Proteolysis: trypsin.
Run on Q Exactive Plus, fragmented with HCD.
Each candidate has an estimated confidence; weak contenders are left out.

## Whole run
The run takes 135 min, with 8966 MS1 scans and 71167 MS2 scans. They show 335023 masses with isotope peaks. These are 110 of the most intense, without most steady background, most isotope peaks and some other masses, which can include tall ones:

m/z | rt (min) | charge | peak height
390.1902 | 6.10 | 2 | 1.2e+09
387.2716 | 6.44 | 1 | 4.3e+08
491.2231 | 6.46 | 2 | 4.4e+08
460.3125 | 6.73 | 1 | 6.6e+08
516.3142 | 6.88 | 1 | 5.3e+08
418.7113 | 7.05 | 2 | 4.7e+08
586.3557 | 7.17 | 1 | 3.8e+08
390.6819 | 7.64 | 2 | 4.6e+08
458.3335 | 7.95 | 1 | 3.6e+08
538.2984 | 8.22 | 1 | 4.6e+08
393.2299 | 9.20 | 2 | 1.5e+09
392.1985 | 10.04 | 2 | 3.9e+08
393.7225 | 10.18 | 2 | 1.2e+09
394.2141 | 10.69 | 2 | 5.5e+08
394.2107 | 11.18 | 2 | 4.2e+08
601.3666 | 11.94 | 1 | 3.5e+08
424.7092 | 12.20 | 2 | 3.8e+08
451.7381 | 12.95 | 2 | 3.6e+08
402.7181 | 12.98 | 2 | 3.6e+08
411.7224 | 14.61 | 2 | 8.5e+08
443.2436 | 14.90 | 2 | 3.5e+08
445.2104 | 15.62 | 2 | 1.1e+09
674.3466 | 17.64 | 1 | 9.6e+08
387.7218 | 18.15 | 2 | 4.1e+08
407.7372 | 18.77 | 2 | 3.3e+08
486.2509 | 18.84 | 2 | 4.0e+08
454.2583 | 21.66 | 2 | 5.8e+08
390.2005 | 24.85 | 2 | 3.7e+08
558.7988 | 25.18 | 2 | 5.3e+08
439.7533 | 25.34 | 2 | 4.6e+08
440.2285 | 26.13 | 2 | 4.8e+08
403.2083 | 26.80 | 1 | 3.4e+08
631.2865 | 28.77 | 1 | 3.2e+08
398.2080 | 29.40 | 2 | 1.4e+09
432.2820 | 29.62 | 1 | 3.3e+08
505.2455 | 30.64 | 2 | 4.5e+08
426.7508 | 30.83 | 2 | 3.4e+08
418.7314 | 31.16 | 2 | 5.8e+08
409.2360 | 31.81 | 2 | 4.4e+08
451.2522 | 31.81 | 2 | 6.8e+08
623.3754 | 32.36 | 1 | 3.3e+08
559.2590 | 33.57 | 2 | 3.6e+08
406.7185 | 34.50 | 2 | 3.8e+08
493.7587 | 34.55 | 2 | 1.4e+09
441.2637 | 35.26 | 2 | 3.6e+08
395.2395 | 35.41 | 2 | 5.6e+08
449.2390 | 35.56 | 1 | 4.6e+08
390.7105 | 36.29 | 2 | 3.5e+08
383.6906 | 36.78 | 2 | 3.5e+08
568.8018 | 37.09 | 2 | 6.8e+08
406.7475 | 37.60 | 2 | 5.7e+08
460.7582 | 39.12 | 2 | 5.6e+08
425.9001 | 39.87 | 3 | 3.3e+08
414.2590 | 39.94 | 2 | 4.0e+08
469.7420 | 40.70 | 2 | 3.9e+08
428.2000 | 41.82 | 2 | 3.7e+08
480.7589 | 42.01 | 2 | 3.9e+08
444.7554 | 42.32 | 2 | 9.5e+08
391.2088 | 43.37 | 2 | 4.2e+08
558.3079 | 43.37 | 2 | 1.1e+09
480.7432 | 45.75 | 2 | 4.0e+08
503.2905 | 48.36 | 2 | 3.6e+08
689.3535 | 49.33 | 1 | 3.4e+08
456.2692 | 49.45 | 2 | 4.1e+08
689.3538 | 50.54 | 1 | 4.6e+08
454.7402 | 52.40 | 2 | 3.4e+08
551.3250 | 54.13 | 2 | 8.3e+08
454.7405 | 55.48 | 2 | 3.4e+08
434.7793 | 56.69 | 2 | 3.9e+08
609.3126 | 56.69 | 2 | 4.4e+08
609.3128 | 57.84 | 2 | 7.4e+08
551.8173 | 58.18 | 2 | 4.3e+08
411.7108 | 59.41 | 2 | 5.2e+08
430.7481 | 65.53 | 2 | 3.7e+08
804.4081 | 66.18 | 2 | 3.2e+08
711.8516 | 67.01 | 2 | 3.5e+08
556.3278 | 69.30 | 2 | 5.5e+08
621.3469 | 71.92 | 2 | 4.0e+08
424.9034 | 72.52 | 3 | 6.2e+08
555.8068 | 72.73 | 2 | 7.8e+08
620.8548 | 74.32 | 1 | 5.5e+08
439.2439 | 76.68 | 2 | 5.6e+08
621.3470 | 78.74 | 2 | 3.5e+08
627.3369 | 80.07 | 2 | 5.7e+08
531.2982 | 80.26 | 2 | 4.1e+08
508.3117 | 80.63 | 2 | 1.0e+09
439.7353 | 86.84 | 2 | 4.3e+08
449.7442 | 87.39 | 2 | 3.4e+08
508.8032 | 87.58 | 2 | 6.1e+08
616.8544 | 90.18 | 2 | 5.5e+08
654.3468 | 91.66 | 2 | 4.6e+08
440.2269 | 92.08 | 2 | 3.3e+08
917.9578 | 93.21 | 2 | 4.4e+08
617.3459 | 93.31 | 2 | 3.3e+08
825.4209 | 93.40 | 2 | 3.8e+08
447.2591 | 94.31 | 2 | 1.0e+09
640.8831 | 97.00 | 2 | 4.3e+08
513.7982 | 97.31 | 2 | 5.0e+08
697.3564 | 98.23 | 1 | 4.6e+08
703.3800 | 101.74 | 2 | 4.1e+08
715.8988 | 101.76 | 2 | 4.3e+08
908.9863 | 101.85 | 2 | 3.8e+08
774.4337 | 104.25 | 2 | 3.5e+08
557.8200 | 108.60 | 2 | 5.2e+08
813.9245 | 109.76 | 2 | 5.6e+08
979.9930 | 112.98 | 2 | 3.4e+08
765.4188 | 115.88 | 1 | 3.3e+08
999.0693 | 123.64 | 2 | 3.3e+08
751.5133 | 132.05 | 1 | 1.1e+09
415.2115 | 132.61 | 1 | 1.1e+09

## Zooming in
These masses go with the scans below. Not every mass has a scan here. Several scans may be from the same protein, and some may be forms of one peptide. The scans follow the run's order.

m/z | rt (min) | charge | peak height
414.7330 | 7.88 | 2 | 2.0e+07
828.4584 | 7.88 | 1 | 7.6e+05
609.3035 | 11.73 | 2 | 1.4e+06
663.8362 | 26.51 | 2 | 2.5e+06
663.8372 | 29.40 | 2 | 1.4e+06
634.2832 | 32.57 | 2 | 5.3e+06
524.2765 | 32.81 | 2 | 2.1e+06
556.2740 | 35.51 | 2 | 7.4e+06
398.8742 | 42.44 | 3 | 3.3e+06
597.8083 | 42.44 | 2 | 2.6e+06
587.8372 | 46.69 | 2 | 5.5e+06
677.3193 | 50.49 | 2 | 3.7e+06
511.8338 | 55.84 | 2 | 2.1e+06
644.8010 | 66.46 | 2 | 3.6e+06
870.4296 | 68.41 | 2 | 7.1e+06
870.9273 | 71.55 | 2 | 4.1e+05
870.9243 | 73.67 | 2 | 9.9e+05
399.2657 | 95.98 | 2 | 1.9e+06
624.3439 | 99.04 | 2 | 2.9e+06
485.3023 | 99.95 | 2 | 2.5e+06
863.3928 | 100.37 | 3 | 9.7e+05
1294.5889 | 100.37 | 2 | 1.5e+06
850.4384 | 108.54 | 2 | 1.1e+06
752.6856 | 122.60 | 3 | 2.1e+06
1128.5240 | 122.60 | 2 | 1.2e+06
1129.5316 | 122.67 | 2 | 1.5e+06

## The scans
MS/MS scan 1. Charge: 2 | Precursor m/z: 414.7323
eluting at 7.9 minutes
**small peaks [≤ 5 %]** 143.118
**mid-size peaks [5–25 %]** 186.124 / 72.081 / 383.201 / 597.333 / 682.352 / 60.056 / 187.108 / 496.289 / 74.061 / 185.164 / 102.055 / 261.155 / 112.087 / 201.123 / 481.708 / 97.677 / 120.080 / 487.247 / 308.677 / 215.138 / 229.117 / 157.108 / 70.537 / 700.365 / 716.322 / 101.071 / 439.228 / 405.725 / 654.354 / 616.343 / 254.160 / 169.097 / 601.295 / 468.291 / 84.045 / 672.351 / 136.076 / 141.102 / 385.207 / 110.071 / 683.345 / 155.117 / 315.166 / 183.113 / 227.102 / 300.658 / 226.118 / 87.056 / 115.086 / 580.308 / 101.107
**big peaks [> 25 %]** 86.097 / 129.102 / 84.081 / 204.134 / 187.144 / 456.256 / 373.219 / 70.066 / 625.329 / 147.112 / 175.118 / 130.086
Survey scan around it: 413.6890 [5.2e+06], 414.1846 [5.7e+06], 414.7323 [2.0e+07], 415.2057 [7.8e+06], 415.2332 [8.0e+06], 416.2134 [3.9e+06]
Candidates:
#1 RPELEGK	near certain, 98%
Marked peaks:
ion	m/z
Imm-L/I	86.097
y1-H2O	129.102
Imm-K-NH3	84.081
y2	204.134
Imm-P	70.066
b5	625.329
y1	147.112
y1-NH3	130.086
y2-H2O	186.124
b3	383.201
a5	597.333
b6	682.352
y2-NH3	187.108
b4	496.289
Imm-E	102.055
Imm-R-NH3	112.087
parent-H2O++	405.725
a6	654.354
b2	254.160
a4	468.291
Imm-E-H2O	84.045
y6	672.351
y3-H2O	315.166
Imm-K	101.107

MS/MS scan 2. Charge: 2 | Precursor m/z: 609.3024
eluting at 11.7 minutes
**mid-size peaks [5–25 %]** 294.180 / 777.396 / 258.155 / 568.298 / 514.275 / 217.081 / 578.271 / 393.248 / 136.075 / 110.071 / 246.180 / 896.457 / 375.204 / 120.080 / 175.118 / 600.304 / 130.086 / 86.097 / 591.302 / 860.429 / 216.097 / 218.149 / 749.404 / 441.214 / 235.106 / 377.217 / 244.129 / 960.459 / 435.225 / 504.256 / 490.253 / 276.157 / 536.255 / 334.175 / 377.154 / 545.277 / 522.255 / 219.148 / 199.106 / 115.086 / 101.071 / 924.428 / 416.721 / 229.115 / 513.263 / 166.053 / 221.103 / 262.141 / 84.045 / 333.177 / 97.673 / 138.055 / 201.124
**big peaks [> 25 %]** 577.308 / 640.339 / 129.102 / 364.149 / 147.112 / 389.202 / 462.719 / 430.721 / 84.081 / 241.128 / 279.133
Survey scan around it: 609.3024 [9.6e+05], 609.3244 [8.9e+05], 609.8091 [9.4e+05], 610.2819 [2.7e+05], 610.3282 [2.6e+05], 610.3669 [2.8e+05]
Candidates:
#1 TRPVADHM[Oxidation]FK	very likely, 90%
Marked peaks:
ion	m/z
parent-CH4SO++	577.308
b6	640.339
y1-H2O	129.102
y1	147.112
b7++	389.202
b8++	462.719
Imm-K-NH3	84.081
b2-NH3	241.128
y2	294.180
b7	777.396
b2	258.155
y4-CH4SO	514.275
y4	578.271
Imm-H	110.071
y8-CH4SO	896.457
Imm-F	120.080
parent-H2O++	600.304
y1-NH3	130.086
b8-CH4SO	860.429
a7	749.404
y3	441.214
y3-CH4SO	377.217
y8	960.459
b9++	536.255
b8	924.428

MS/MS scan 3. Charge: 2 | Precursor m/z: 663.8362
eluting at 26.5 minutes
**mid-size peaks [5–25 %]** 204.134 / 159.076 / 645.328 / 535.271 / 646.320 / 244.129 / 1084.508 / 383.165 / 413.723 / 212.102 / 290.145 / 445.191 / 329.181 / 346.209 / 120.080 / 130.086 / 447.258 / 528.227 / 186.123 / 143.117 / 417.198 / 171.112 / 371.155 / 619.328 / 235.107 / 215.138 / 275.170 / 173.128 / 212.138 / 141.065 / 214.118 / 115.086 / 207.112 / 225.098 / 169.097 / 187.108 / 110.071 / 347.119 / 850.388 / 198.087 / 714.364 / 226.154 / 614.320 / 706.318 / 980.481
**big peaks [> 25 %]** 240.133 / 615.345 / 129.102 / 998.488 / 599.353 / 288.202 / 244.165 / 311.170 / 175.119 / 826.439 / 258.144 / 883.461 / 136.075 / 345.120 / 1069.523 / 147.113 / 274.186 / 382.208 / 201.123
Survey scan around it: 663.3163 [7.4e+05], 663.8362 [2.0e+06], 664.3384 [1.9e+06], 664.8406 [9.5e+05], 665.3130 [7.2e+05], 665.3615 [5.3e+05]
Candidates:
#1 GTVADGPNPATAAGK	near certain, 99%
Marked peaks:
ion	m/z
b3-H2O	240.133
y7	615.345
y1-H2O	129.102
y11	998.488
b4-H2O	311.170
y9	826.439
b3	258.144
y10	883.461
y12	1069.523
y1	147.113
internal TV	201.123
y2	204.134
b2	159.076
y12++	535.271
internal ATA	244.129
y9++	413.723
internal PN	212.102
b4	329.181
y4	346.209
y1-NH3	130.086
y5	447.258
y2-H2O	186.123
internal VA-CO	143.117
internal VA	171.112
y3	275.170
internal TV-CO	173.128
b2-H2O	141.065
internal PA	169.097
y2-NH3	187.108
y11-H2O	980.481

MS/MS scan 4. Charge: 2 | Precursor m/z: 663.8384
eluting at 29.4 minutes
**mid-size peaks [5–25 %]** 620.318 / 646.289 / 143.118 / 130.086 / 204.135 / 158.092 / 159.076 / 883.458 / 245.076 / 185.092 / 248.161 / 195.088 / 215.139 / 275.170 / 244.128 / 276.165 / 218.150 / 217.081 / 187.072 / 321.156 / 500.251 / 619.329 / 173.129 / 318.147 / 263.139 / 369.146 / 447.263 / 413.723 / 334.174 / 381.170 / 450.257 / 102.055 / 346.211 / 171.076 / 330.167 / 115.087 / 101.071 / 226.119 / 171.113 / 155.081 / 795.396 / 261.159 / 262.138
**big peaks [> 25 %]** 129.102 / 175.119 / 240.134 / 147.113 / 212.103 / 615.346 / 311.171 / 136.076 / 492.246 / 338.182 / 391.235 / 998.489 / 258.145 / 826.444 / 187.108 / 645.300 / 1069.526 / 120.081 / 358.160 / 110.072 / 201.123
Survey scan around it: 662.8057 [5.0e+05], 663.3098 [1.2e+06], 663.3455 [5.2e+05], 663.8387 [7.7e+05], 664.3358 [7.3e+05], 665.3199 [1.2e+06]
The same precursor as scan 3, but 3 min later. Shared peaks include that scan's y3, y4, y7, y9, y9++, y10, y11 and y12.
Candidates:
#1 GTVADGPNPATAAGK	near certain, 99%
Marked peaks:
ion	m/z
y1-H2O	129.102
b3-H2O	240.134
y1	147.113
y7	615.346
b4-H2O	311.171
y11	998.489
b3	258.145
y9	826.444
y2-NH3	187.108
y12	1069.526
y1-NH3	130.086
y2	204.135
b2	159.076
y10	883.458
y3	275.170
internal ATA	244.128
y9++	413.723
y4	346.211
internal ATA-H2O	226.119

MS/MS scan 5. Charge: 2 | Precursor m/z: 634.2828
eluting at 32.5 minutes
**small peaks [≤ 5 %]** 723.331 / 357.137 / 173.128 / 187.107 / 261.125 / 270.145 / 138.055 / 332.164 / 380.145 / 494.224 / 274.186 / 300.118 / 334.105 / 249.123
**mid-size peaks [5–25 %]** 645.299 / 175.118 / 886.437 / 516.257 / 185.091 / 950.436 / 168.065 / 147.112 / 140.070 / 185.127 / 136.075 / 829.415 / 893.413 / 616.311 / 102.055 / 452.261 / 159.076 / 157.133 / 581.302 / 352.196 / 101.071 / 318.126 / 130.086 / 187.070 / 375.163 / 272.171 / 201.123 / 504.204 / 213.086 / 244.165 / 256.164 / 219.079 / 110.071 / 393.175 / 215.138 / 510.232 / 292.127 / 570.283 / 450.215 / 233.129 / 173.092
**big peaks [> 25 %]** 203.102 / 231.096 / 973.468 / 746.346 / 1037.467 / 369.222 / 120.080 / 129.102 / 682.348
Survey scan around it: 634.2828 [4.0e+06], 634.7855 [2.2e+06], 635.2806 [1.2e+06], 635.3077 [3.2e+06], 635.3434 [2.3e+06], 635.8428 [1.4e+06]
Candidates:
#1 TESGFTQ[Deamidated]M[Oxidation]PPR	near certain, 99%
Marked peaks:
ion	m/z
a2	203.102
b2	231.096
y9-CH4SO	973.468
y6	746.346
y9	1037.467
y3	369.222
Imm-F	120.080
y6-CH4SO	682.348
y5	645.299
y1	175.118
y8-CH4SO	886.437
y4	516.257
y8	950.436
y7-CH4SO	829.415
y7	893.413
Imm-E	102.055
y4-CH4SO	452.261
y5-CH4SO	581.302
y3-NH3	352.196
b3	318.126
y2	272.171
b5-H2O	504.204
b2-H2O	213.086
internal SGFT	393.175
y9-H2O++	510.232
internal SGF	292.127
b4-H2O	357.137
b3-H2O	300.118
internal FT	249.123

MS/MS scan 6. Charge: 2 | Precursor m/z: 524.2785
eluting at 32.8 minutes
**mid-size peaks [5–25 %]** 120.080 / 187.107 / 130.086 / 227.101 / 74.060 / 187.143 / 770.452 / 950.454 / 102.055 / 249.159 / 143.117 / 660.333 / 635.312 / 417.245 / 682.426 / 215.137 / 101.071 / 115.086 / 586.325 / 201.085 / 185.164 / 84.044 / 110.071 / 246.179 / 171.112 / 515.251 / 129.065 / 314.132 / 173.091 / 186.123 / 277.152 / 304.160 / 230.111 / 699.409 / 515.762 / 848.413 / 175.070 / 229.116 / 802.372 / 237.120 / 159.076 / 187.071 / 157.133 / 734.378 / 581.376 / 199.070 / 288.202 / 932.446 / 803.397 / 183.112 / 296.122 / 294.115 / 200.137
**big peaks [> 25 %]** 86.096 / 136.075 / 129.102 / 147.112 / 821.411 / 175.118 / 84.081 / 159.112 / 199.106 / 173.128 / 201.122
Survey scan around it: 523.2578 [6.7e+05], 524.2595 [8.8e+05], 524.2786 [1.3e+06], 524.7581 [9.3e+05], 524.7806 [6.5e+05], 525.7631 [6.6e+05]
Candidates:
#1 N[Deamidated]SYTHVVVK	toss-up, 60%
#2 other	toss-up, 40%
Marked peaks:
ion	m/z
Imm-Y	136.075
y1-H2O	129.102
y1	147.112
Imm-K-NH3	84.081
y1-NH3	130.086
Imm-T	74.060
y6	682.426
Imm-H	110.071
y2	246.179
parent-NH3++	515.762
a2	175.070
b7	802.372
y5	581.376

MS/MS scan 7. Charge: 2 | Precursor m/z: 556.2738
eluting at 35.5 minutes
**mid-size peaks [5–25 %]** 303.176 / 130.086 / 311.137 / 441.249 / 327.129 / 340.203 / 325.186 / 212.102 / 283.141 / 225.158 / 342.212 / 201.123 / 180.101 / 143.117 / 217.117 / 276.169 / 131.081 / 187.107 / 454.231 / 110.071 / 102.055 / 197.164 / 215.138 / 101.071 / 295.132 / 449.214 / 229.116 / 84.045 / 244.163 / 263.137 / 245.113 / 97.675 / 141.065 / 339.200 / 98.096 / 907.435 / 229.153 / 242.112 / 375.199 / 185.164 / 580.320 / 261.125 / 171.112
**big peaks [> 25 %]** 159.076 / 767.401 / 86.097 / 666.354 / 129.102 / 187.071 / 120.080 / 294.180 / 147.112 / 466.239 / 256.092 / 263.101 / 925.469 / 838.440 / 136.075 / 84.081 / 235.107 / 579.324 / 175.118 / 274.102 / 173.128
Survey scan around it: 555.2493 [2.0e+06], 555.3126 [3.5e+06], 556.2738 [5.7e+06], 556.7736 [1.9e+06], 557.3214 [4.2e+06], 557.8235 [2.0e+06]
Candidates:
#1 DASATSIYGAR	near certain, 99%
Marked peaks:
ion	m/z
a2	159.076
y7	767.401
Imm-L/I	86.097
y6	666.354
b2	187.071
y4	466.239
b3-H2O	256.092
y9	925.469
y8	838.440
Imm-Y	136.075
y5	579.324
y1	175.118
b3	274.102
internal SI-CO	173.128
y3	303.176
b4-H2O	327.129
internal SI	201.123
y9-H2O++	454.231
y4-NH3	449.214
y7-H2O++	375.199

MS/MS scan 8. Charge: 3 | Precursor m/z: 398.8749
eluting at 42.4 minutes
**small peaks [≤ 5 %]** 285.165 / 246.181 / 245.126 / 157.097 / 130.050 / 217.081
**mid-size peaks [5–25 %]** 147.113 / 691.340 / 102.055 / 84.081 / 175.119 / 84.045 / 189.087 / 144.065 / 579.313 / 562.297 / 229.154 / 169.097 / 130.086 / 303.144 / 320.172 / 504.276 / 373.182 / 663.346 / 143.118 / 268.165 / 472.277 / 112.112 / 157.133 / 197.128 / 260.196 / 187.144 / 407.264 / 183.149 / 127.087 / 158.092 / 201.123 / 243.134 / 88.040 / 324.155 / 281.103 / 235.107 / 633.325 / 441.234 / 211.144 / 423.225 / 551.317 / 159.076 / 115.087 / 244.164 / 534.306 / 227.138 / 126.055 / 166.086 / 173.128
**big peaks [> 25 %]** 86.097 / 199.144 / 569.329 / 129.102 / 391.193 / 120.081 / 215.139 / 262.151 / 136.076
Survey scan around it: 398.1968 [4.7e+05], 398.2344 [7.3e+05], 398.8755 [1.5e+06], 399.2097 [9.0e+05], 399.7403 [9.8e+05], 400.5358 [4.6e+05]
Candidates:
#1 YRIEELESR	near certain, 99%
Marked peaks:
ion	m/z
Imm-L/I	86.097
y3	391.193
y2	262.151
Imm-Y	136.076
b5	691.340
Imm-E	102.055
y1	175.119
Imm-E-H2O	84.045
b4	562.297
b2-NH3	303.144
b2	320.172
y4	504.276
y3-H2O	373.182
a5	663.346
y1-NH3	158.092
y5	633.325
a4	534.306
y2-NH3	245.126

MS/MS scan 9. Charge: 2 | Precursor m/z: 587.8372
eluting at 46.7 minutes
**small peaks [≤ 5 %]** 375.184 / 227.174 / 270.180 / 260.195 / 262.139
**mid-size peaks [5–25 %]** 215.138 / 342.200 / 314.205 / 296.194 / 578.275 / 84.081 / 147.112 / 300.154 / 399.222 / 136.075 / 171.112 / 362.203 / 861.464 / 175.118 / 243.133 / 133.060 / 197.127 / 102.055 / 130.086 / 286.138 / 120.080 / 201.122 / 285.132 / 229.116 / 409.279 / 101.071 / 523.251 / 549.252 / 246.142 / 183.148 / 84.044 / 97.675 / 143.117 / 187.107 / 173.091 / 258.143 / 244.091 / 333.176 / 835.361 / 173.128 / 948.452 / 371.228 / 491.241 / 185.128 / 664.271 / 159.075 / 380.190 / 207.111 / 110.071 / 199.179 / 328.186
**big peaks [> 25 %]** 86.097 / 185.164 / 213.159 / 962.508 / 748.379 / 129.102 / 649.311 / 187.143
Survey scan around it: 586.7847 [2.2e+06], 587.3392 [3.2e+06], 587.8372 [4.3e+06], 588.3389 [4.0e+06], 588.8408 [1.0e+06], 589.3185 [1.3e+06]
Candidates:
#1 VITIVASESQK	near certain, 99%
Marked peaks:
ion	m/z
Imm-L/I	86.097
a2	185.164
b2	213.159
y9	962.508
y7	748.379
y1-H2O	129.102
y6	649.311
internal IT-CO	187.143
internal IT	215.138
b3	314.205
b3-H2O	296.194
y5	578.275
Imm-K-NH3	84.081
y1	147.112
internal VA	171.112
y3	362.203
y8	861.464
internal IT-H2O	197.127
Imm-E	102.055
y1-NH3	130.086
b4-H2O	409.279
Imm-Q	101.071
Imm-E-H2O	84.044
internal VA-CO	143.117
y2-NH3	258.143
internal IVAS	371.228
y4	491.241
internal AS	159.075

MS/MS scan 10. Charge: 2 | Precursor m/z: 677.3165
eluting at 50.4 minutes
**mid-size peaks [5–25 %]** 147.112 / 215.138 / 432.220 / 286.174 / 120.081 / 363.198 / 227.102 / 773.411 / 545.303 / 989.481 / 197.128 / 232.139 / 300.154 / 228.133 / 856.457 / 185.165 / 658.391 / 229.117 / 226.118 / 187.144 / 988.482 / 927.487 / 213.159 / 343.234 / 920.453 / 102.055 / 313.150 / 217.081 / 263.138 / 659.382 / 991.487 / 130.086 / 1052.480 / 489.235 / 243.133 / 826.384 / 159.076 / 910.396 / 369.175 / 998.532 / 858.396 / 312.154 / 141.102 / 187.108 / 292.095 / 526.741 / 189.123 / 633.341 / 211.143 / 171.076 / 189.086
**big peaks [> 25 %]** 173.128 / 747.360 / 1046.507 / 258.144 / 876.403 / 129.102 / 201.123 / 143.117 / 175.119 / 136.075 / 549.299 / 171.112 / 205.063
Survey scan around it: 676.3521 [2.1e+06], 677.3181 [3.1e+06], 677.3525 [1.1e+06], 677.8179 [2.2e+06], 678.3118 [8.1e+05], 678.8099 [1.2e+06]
Candidates:
#1 M[Oxidation]GSAAM[Oxidation]DLIAEGR	very likely, 90%
Marked peaks:
ion	m/z
y1	175.119
b2	205.063
y4	432.220
y7	773.411
y5	545.303
y2	232.139
y6	658.391
y9-CH4SO	927.487
y8	920.453
Imm-E	102.055
y9	991.487
b9-CH4SO	858.396
b3	292.095

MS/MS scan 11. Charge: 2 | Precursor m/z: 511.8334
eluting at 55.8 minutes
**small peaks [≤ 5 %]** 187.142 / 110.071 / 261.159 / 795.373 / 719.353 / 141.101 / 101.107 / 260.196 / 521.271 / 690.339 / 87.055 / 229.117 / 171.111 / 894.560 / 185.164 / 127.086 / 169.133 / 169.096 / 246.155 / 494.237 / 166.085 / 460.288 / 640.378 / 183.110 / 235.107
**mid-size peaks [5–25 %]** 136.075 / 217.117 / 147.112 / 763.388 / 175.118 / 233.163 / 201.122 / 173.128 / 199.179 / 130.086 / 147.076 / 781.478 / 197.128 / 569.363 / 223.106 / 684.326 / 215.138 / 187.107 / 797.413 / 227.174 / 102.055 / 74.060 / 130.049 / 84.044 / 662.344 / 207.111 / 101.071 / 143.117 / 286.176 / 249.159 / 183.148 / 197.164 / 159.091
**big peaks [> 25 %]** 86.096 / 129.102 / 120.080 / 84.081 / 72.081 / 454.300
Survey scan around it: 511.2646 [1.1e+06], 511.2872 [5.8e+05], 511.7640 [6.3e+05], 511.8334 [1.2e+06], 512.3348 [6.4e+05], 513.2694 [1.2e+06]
Candidates:
#1 KIQ[Deamidated]VVPPIK	very likely, 95%
Marked peaks:
ion	m/z
Imm-L/I	86.096
y1-H2O	129.102
Imm-K-NH3	84.081
Imm-V	72.081
y4	454.300
y1	147.112
y1-NH3	130.086
y7	781.478
b5	569.363
a1	101.107
y2	260.196
y8	894.560

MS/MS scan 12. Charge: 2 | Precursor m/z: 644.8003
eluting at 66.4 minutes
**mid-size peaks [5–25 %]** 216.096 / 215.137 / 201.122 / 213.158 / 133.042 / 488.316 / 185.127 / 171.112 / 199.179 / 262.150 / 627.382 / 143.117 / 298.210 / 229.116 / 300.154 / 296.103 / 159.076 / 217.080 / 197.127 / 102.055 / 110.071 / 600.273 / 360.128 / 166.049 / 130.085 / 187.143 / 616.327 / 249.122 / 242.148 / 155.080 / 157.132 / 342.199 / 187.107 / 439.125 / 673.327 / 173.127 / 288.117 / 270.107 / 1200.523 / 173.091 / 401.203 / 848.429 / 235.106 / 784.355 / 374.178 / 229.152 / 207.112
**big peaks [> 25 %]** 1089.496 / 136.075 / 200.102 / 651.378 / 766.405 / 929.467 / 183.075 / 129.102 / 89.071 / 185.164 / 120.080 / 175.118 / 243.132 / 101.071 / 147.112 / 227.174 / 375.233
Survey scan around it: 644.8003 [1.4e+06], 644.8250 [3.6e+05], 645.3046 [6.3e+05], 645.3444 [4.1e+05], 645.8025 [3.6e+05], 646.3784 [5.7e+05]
Candidates:
#1 AQC[Carbamidomethyl]YDYILSR	near certain, 99%
Marked peaks:
ion	m/z
y8	1089.496
Imm-Y	136.075
b2	200.102
y5	651.378
y6	766.405
y7	929.467
b2-NH3	183.075
y1	175.118
Imm-Q	101.071
internal IL	227.174
y3	375.233
internal LS	201.122
Imm-C(cam)	133.042
y4	488.316
internal IL-CO	199.179
y2	262.150
y9-H2O++	600.273
b3	360.128
internal C[Carbamidomethyl]YD	439.125
internal LS-CO	173.127
y9-NH3	1200.523

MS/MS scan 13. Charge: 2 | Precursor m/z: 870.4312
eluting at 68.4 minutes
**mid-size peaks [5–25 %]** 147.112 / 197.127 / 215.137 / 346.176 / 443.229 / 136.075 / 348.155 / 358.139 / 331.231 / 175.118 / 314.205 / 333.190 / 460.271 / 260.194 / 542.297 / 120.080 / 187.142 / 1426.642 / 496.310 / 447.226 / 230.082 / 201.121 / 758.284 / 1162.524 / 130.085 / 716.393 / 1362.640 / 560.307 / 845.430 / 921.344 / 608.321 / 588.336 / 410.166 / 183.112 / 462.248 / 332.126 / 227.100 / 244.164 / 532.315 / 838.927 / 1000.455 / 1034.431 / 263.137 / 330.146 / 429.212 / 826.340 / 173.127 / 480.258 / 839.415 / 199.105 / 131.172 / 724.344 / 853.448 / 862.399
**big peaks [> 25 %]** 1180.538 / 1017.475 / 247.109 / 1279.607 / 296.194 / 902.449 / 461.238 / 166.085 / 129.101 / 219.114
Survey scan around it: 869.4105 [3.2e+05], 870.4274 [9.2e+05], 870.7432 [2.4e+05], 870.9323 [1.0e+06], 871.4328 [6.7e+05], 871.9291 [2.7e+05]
Candidates:
#1 LTVM[Oxidation]VYN[Deamidated]GEQQEAIK	near certain, 99%
Marked peaks:
ion	m/z
y10	1180.538
y9	1017.475
internal VM[Oxidation]	247.109
y11	1279.607
b3-H2O	296.194
y8	902.449
b4	461.238
y1-H2O	129.101
internal VM[Oxidation]-CO	219.114
y1	147.112
b2-H2O	197.127
b2	215.137
internal VM[Oxidation]V	346.176
b4-H2O	443.229
Imm-Y	136.075
internal TVM[Oxidation]	348.155
y3	331.231
b3	314.205
y4	460.271
y2	260.194
b5-H2O	542.297
a2	187.142
y12	1426.642
b5-CH4SO	496.310
internal TVM[Oxidation]V	447.226
internal TV	201.121
y10-H2O	1162.524
y1-NH3	130.085
y6	716.393
y12-CH4SO	1362.640
b5	560.307
y7	845.430
y5	588.336
internal TV-H2O	183.112
a5	532.315
y9-NH3	1000.455
internal VY	263.137
internal TVM[Oxidation]-H2O	330.146
internal TV-CO	173.127

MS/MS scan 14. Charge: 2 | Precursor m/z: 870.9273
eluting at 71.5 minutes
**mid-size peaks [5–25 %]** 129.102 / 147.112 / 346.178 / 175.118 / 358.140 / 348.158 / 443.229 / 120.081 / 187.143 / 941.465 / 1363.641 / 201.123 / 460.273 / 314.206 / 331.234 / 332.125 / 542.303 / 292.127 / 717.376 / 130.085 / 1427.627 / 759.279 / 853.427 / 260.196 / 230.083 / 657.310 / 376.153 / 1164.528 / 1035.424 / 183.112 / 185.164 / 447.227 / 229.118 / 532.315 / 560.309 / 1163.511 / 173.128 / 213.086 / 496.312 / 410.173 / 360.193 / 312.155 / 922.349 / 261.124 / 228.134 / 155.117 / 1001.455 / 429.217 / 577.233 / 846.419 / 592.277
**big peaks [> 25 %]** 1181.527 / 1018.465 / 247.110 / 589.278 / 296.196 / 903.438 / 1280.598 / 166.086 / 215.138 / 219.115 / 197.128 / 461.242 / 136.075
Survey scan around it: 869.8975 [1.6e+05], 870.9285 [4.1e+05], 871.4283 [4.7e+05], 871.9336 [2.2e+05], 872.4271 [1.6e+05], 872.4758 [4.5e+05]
Candidates:
#1 LTVM[Oxidation]VYN[Deamidated]GEQQ[Deamidated]EAIK	toss-up, 50%
#2 LTVM[Oxidation]VYN[Deamidated]GEQ[Deamidated]QEAIK	toss-up, 40%
Marked peaks, assuming the first:
ion	m/z
y10	1181.527
y9	1018.465
internal VM[Oxidation]	247.110
b3-H2O	296.196
y8	903.438
y11	1280.598
b2	215.138
internal VM[Oxidation]-CO	219.115
b2-H2O	197.128
b4	461.242
Imm-Y	136.075
y1-H2O	129.102
y1	147.112
internal VM[Oxidation]V	346.178
internal TVM[Oxidation]	348.158
b4-H2O	443.229
a2	187.143
y12-CH4SO	1363.641
internal TV	201.123
y4	460.273
b3	314.206
y3	331.234
b5-H2O	542.303
y6	717.376
y1-NH3	130.085
y12	1427.627
y2	260.196
internal TV-H2O	183.112
internal TVM[Oxidation]V	447.227
a5	532.315
b5	560.309
y10-H2O	1163.511
internal TV-CO	173.128
b5-CH4SO	496.312
internal M[Oxidation]VY	410.173
y7	846.419

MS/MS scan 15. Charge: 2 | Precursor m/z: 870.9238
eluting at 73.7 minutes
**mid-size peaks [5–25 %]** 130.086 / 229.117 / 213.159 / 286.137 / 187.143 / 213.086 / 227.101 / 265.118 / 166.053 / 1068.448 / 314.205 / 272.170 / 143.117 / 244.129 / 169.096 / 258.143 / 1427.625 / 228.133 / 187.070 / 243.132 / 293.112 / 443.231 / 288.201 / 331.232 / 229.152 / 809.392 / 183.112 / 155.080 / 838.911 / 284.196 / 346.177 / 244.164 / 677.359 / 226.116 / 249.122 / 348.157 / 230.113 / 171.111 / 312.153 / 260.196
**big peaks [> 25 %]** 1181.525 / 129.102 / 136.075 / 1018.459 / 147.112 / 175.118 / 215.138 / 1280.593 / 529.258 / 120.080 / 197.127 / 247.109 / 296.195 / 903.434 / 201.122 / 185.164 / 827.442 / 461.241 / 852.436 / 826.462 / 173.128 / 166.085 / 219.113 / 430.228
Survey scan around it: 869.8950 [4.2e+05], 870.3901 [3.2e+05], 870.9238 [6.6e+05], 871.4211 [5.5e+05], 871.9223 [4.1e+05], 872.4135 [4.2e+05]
Against scan 13, the neutral mass is about 0.99 Da heavier. The peaks in common include that scan's b2, b3, b4, y1, y2 and y3. Shifted by that mass: scan 13's y8 to 903.434, y9 to 1018.459, y10 to 1181.525, y11 to 1280.593, y12 to 1427.625.
Candidates:
#1 LTVM[Oxidation]VYN[Deamidated]GEQ[Deamidated]QEAIK	toss-up, 50%
#2 LTVM[Oxidation]VYN[Deamidated]GEQQ[Deamidated]EAIK	toss-up, 45%
Marked peaks, assuming the first:
ion	m/z
y10	1181.525
y1-H2O	129.102
Imm-Y	136.075
y9	1018.459
y1	147.112
b2	215.138
y11	1280.593
b2-H2O	197.127
b3-H2O	296.195
y8	903.434
b4	461.241
y1-NH3	130.086
a2	187.143
b3	314.205
y12	1427.625
b4-H2O	443.231
y3	331.232
parent-CH4SO++	838.911
internal VM[Oxidation]V	346.177
internal TVM[Oxidation]	348.157
y2	260.196

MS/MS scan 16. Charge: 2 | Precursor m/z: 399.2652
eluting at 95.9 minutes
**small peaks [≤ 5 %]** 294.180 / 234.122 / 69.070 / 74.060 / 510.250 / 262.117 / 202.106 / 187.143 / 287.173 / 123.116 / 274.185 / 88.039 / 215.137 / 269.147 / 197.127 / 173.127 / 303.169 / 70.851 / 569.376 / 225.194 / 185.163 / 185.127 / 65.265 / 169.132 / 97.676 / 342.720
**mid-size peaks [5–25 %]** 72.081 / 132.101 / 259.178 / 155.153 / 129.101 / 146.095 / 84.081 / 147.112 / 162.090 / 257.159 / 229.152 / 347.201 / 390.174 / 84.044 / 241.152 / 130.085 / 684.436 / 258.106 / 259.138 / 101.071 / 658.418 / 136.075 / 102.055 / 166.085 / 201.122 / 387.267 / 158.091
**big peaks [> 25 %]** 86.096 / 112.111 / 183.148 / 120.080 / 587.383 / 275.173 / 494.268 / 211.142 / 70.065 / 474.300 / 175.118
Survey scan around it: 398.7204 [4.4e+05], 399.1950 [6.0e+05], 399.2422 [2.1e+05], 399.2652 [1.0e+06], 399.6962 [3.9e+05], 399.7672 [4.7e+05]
Candidates:
#1 [Delta:H(2)C(2)]-IALSIVR	likely, 75%
#2 other	long shot, 25%
Marked peaks:
ion	m/z
Imm-L/I	86.096
a1	112.111
a2	183.148
y5	587.383
b2	211.142
y4	474.300
y1	175.118
Imm-V	72.081
y2-NH3	257.159
y6	658.418
internal LS	201.122
y3	387.267
y1-NH3	158.091
y2	274.185
internal LS-CO	173.127
y5-H2O	569.376
internal AL	185.127

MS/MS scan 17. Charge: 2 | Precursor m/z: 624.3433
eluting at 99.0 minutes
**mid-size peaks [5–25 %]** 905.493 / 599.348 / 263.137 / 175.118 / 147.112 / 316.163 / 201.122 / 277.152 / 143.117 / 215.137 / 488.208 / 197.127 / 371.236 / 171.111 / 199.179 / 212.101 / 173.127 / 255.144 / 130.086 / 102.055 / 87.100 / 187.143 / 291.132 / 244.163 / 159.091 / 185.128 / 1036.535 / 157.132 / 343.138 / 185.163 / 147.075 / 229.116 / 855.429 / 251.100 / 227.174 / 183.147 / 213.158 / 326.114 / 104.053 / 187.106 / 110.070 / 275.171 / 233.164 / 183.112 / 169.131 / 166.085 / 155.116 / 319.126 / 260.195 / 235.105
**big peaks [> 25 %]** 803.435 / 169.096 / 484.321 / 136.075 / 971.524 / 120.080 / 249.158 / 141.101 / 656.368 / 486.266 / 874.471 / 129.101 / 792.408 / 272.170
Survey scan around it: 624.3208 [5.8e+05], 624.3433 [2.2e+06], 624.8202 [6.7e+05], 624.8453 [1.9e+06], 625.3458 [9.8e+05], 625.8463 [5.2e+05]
Candidates:
#1 IYPAFGN[Deamidated]LVPR	near certain, 99%
Marked peaks:
ion	m/z
y7	803.435
internal PA	169.096
y4	484.321
Imm-Y	136.075
y9	971.524
Imm-F	120.080
a2	249.158
internal PA-CO	141.101
y6	656.368
y9++	486.266
y8	874.471
y2	272.170
y5	599.348
y1	175.118
internal PAF	316.163
internal N[Deamidated]L-CO	201.122
b2	277.152
internal PAFGN[Deamidated]	488.208
internal VP	197.127
y3	371.236
y2-NH3	255.144
internal LV-CO	185.163
internal N[Deamidated]L	229.116
internal LV	213.158
internal VP-CO	169.131

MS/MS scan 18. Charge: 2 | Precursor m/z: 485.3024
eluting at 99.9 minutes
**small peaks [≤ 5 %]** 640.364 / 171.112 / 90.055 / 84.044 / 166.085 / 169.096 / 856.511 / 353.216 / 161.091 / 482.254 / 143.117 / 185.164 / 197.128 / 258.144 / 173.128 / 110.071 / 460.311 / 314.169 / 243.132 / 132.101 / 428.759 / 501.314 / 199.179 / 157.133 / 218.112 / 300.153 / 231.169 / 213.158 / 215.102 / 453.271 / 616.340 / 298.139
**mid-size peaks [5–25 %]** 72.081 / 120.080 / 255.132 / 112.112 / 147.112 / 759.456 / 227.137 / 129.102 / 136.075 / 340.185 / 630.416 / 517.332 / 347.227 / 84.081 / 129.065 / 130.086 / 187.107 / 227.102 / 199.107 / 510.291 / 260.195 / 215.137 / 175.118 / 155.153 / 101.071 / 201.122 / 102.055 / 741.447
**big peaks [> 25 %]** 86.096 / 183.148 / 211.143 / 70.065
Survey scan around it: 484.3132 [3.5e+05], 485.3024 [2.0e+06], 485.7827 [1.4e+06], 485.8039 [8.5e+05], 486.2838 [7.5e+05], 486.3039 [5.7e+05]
Candidates: no peptide assigned

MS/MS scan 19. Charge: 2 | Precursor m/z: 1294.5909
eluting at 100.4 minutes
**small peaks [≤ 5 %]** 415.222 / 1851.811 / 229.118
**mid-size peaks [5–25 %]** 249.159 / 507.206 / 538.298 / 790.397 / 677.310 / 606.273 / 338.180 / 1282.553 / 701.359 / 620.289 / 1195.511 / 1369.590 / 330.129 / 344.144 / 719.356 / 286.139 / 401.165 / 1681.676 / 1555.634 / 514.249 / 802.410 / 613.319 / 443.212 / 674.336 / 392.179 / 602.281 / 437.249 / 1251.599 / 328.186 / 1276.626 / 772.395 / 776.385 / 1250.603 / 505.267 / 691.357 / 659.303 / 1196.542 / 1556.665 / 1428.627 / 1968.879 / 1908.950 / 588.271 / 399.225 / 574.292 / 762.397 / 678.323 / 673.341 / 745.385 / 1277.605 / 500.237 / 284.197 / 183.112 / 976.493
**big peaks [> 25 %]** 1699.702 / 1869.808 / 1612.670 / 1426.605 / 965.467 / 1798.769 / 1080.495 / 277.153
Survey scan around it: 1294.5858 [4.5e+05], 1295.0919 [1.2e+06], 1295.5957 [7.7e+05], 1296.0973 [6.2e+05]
Candidates:
#1 LYLDDVAVSGEGSSN[Deamidated]DYTYTVYR	near certain, 98%
Marked peaks:
ion	m/z
y15	1699.702
y17	1869.808
y14	1612.670
y12	1426.605
y7	965.467
y16	1798.769
y8	1080.495
b2	277.153
a2	249.159
internal YLDD	507.206
y4	538.298
b7	790.397
y2	338.180
y10	1282.553
y5	701.359
b5	620.289
y9	1195.511
y11	1369.590
internal DDV	330.129
internal LDD	344.144
b6	719.356
internal DVA	286.139
internal DDVA	401.165
y15-H2O	1681.676
y13	1555.634
y6	802.410
internal LDDV	443.212
internal YLD	392.179
b5-H2O	602.281
y3	437.249
b7-H2O	772.395
b4	505.267
y18	1968.879
a7	762.397
b9	976.493
y17-H2O	1851.811
internal LD	229.118

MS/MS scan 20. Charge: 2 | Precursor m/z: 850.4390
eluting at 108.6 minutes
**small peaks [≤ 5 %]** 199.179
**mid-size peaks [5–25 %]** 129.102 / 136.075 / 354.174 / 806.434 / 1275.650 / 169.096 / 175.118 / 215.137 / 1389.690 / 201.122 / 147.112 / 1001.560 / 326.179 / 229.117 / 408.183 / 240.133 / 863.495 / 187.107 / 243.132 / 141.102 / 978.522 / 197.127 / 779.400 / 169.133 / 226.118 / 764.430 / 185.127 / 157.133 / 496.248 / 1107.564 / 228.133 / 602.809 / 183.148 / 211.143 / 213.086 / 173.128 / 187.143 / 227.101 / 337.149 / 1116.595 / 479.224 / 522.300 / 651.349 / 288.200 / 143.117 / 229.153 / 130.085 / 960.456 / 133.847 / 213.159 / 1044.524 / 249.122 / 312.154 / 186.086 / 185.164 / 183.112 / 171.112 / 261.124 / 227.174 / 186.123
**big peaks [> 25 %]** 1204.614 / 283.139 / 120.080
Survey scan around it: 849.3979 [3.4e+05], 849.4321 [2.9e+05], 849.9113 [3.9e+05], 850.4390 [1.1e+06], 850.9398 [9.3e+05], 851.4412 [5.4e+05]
Candidates:
#1 AAPANAPEDVIEFVTR	near certain, 99%
Marked peaks:
ion	m/z
y10	1204.614
internal PAN	283.139
Imm-F	120.080
internal APAN	354.174
y11	1275.650
y1	175.118
y12	1389.690
b5-NH3	408.183
b3	240.133
y7	863.495
y8	978.522
y14++	779.400
y6	764.430
b6	496.248
y9	1107.564
y10++	602.809
b6-NH3	479.224
y4	522.300
y5	651.349

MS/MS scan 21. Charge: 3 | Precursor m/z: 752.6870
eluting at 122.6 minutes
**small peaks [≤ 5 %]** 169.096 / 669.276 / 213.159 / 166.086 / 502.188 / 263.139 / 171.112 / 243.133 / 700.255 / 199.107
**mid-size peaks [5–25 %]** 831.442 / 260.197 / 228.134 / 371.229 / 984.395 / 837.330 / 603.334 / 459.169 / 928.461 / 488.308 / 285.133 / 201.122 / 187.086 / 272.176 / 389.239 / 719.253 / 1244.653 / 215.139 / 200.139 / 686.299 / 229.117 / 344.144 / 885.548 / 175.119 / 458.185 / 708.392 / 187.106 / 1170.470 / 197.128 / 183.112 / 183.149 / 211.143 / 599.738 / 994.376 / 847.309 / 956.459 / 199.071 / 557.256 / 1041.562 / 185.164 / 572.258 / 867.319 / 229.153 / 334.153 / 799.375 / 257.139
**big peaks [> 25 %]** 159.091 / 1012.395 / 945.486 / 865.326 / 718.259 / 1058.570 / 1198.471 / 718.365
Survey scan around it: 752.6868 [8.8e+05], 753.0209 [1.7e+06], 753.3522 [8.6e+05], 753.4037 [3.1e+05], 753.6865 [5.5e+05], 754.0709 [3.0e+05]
Candidates:
#1 HFGC[Carbamidomethyl]TDFFWINLDDVEIK	near certain, 99%
Marked peaks:
ion	m/z
Imm-W	159.091
b8	1012.395
y8	945.486
b7	865.326
b6	718.259
y9	1058.570
b9	1198.471
y6	718.365
y7	831.442
y2	260.197
internal IN	228.134
y3-H2O	371.229
a8	984.395
a7	837.330
y5	603.334
internal DDVE	459.169
y8-NH3	928.461
y4	488.308
b2	285.133
internal LD-CO	201.122
y3	389.239
y10	1244.653
internal EI-CO	215.139
internal IN-CO	200.139
internal LD	229.117
internal LDD	344.144
internal NLDD	458.185
b9++	599.738
b8-H2O	994.376
b7-H2O	847.309
internal FW	334.153
a2	257.139
b4	502.188
internal EI	243.133
b6-H2O	700.255

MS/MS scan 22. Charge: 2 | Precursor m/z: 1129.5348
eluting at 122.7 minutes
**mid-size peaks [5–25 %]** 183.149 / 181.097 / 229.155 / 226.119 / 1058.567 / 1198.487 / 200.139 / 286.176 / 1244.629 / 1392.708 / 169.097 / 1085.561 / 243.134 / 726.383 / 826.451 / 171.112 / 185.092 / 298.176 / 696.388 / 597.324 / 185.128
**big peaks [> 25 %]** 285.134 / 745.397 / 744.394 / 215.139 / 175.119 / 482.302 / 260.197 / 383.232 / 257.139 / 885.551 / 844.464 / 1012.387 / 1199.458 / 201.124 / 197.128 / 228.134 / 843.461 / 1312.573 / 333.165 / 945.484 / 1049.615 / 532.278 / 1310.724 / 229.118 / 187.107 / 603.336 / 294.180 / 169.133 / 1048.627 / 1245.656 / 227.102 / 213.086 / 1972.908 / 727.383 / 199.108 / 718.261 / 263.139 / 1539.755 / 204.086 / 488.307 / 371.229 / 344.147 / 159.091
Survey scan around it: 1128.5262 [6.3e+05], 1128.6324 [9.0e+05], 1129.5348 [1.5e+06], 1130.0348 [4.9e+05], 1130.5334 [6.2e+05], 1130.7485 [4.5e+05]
Candidates:
#1 HFGC[Carbamidomethyl]TDFFWINLDDVEIK selected as M+2	very likely, 90%
Marked peaks:
ion	m/z
b2	285.134
y2	260.197
a2	257.139
b8	1012.387
y8	945.484
y5	603.336
b6	718.261
y4	488.307
y3-H2O	371.229
internal LDD	344.147
Imm-W	159.091
y9	1058.567
b9	1198.487
y10	1244.629

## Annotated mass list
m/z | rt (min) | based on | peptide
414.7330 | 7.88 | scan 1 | RPELEGK
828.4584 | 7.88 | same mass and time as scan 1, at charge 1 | RPELEGK
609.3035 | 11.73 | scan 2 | TRPVADHM[Oxidation]FK
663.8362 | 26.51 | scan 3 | GTVADGPNPATAAGK
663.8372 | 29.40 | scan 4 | GTVADGPNPATAAGK
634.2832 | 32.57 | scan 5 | TESGFTQ[Deamidated]M[Oxidation]PPR
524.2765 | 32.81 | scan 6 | N[Deamidated]SYTHVVVK (uncertain)
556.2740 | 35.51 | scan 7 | DASATSIYGAR
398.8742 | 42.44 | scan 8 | YRIEELESR
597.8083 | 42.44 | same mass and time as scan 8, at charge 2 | YRIEELESR
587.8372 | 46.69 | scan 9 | VITIVASESQK
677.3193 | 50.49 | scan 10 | M[Oxidation]GSAAM[Oxidation]DLIAEGR
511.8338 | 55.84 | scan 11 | KIQ[Deamidated]VVPPIK
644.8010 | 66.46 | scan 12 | AQC[Carbamidomethyl]YDYILSR
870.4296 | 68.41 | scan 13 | LTVM[Oxidation]VYN[Deamidated]GEQQEAIK
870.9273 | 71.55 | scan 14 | LTVM[Oxidation]VYN[Deamidated]GEQQ[Deamidated]EAIK (site uncertain)
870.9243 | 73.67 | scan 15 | LTVM[Oxidation]VYN[Deamidated]GEQ[Deamidated]QEAIK (site uncertain)
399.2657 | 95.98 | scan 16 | [Delta:H(2)C(2)]-IALSIVR (uncertain)
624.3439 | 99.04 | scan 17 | IYPAFGN[Deamidated]LVPR
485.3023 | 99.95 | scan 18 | no label
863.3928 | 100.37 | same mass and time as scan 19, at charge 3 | LYLDDVAVSGEGSSN[Deamidated]DYTYTVYR
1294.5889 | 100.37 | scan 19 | LYLDDVAVSGEGSSN[Deamidated]DYTYTVYR
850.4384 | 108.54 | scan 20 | AAPANAPEDVIEFVTR
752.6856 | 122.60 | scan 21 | HFGC[Carbamidomethyl]TDFFWINLDDVEIK
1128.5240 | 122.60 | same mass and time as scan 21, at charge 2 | HFGC[Carbamidomethyl]TDFFWINLDDVEIK
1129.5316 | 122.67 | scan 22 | HFGC[Carbamidomethyl]TDFFWINLDDVEIK selected as M+2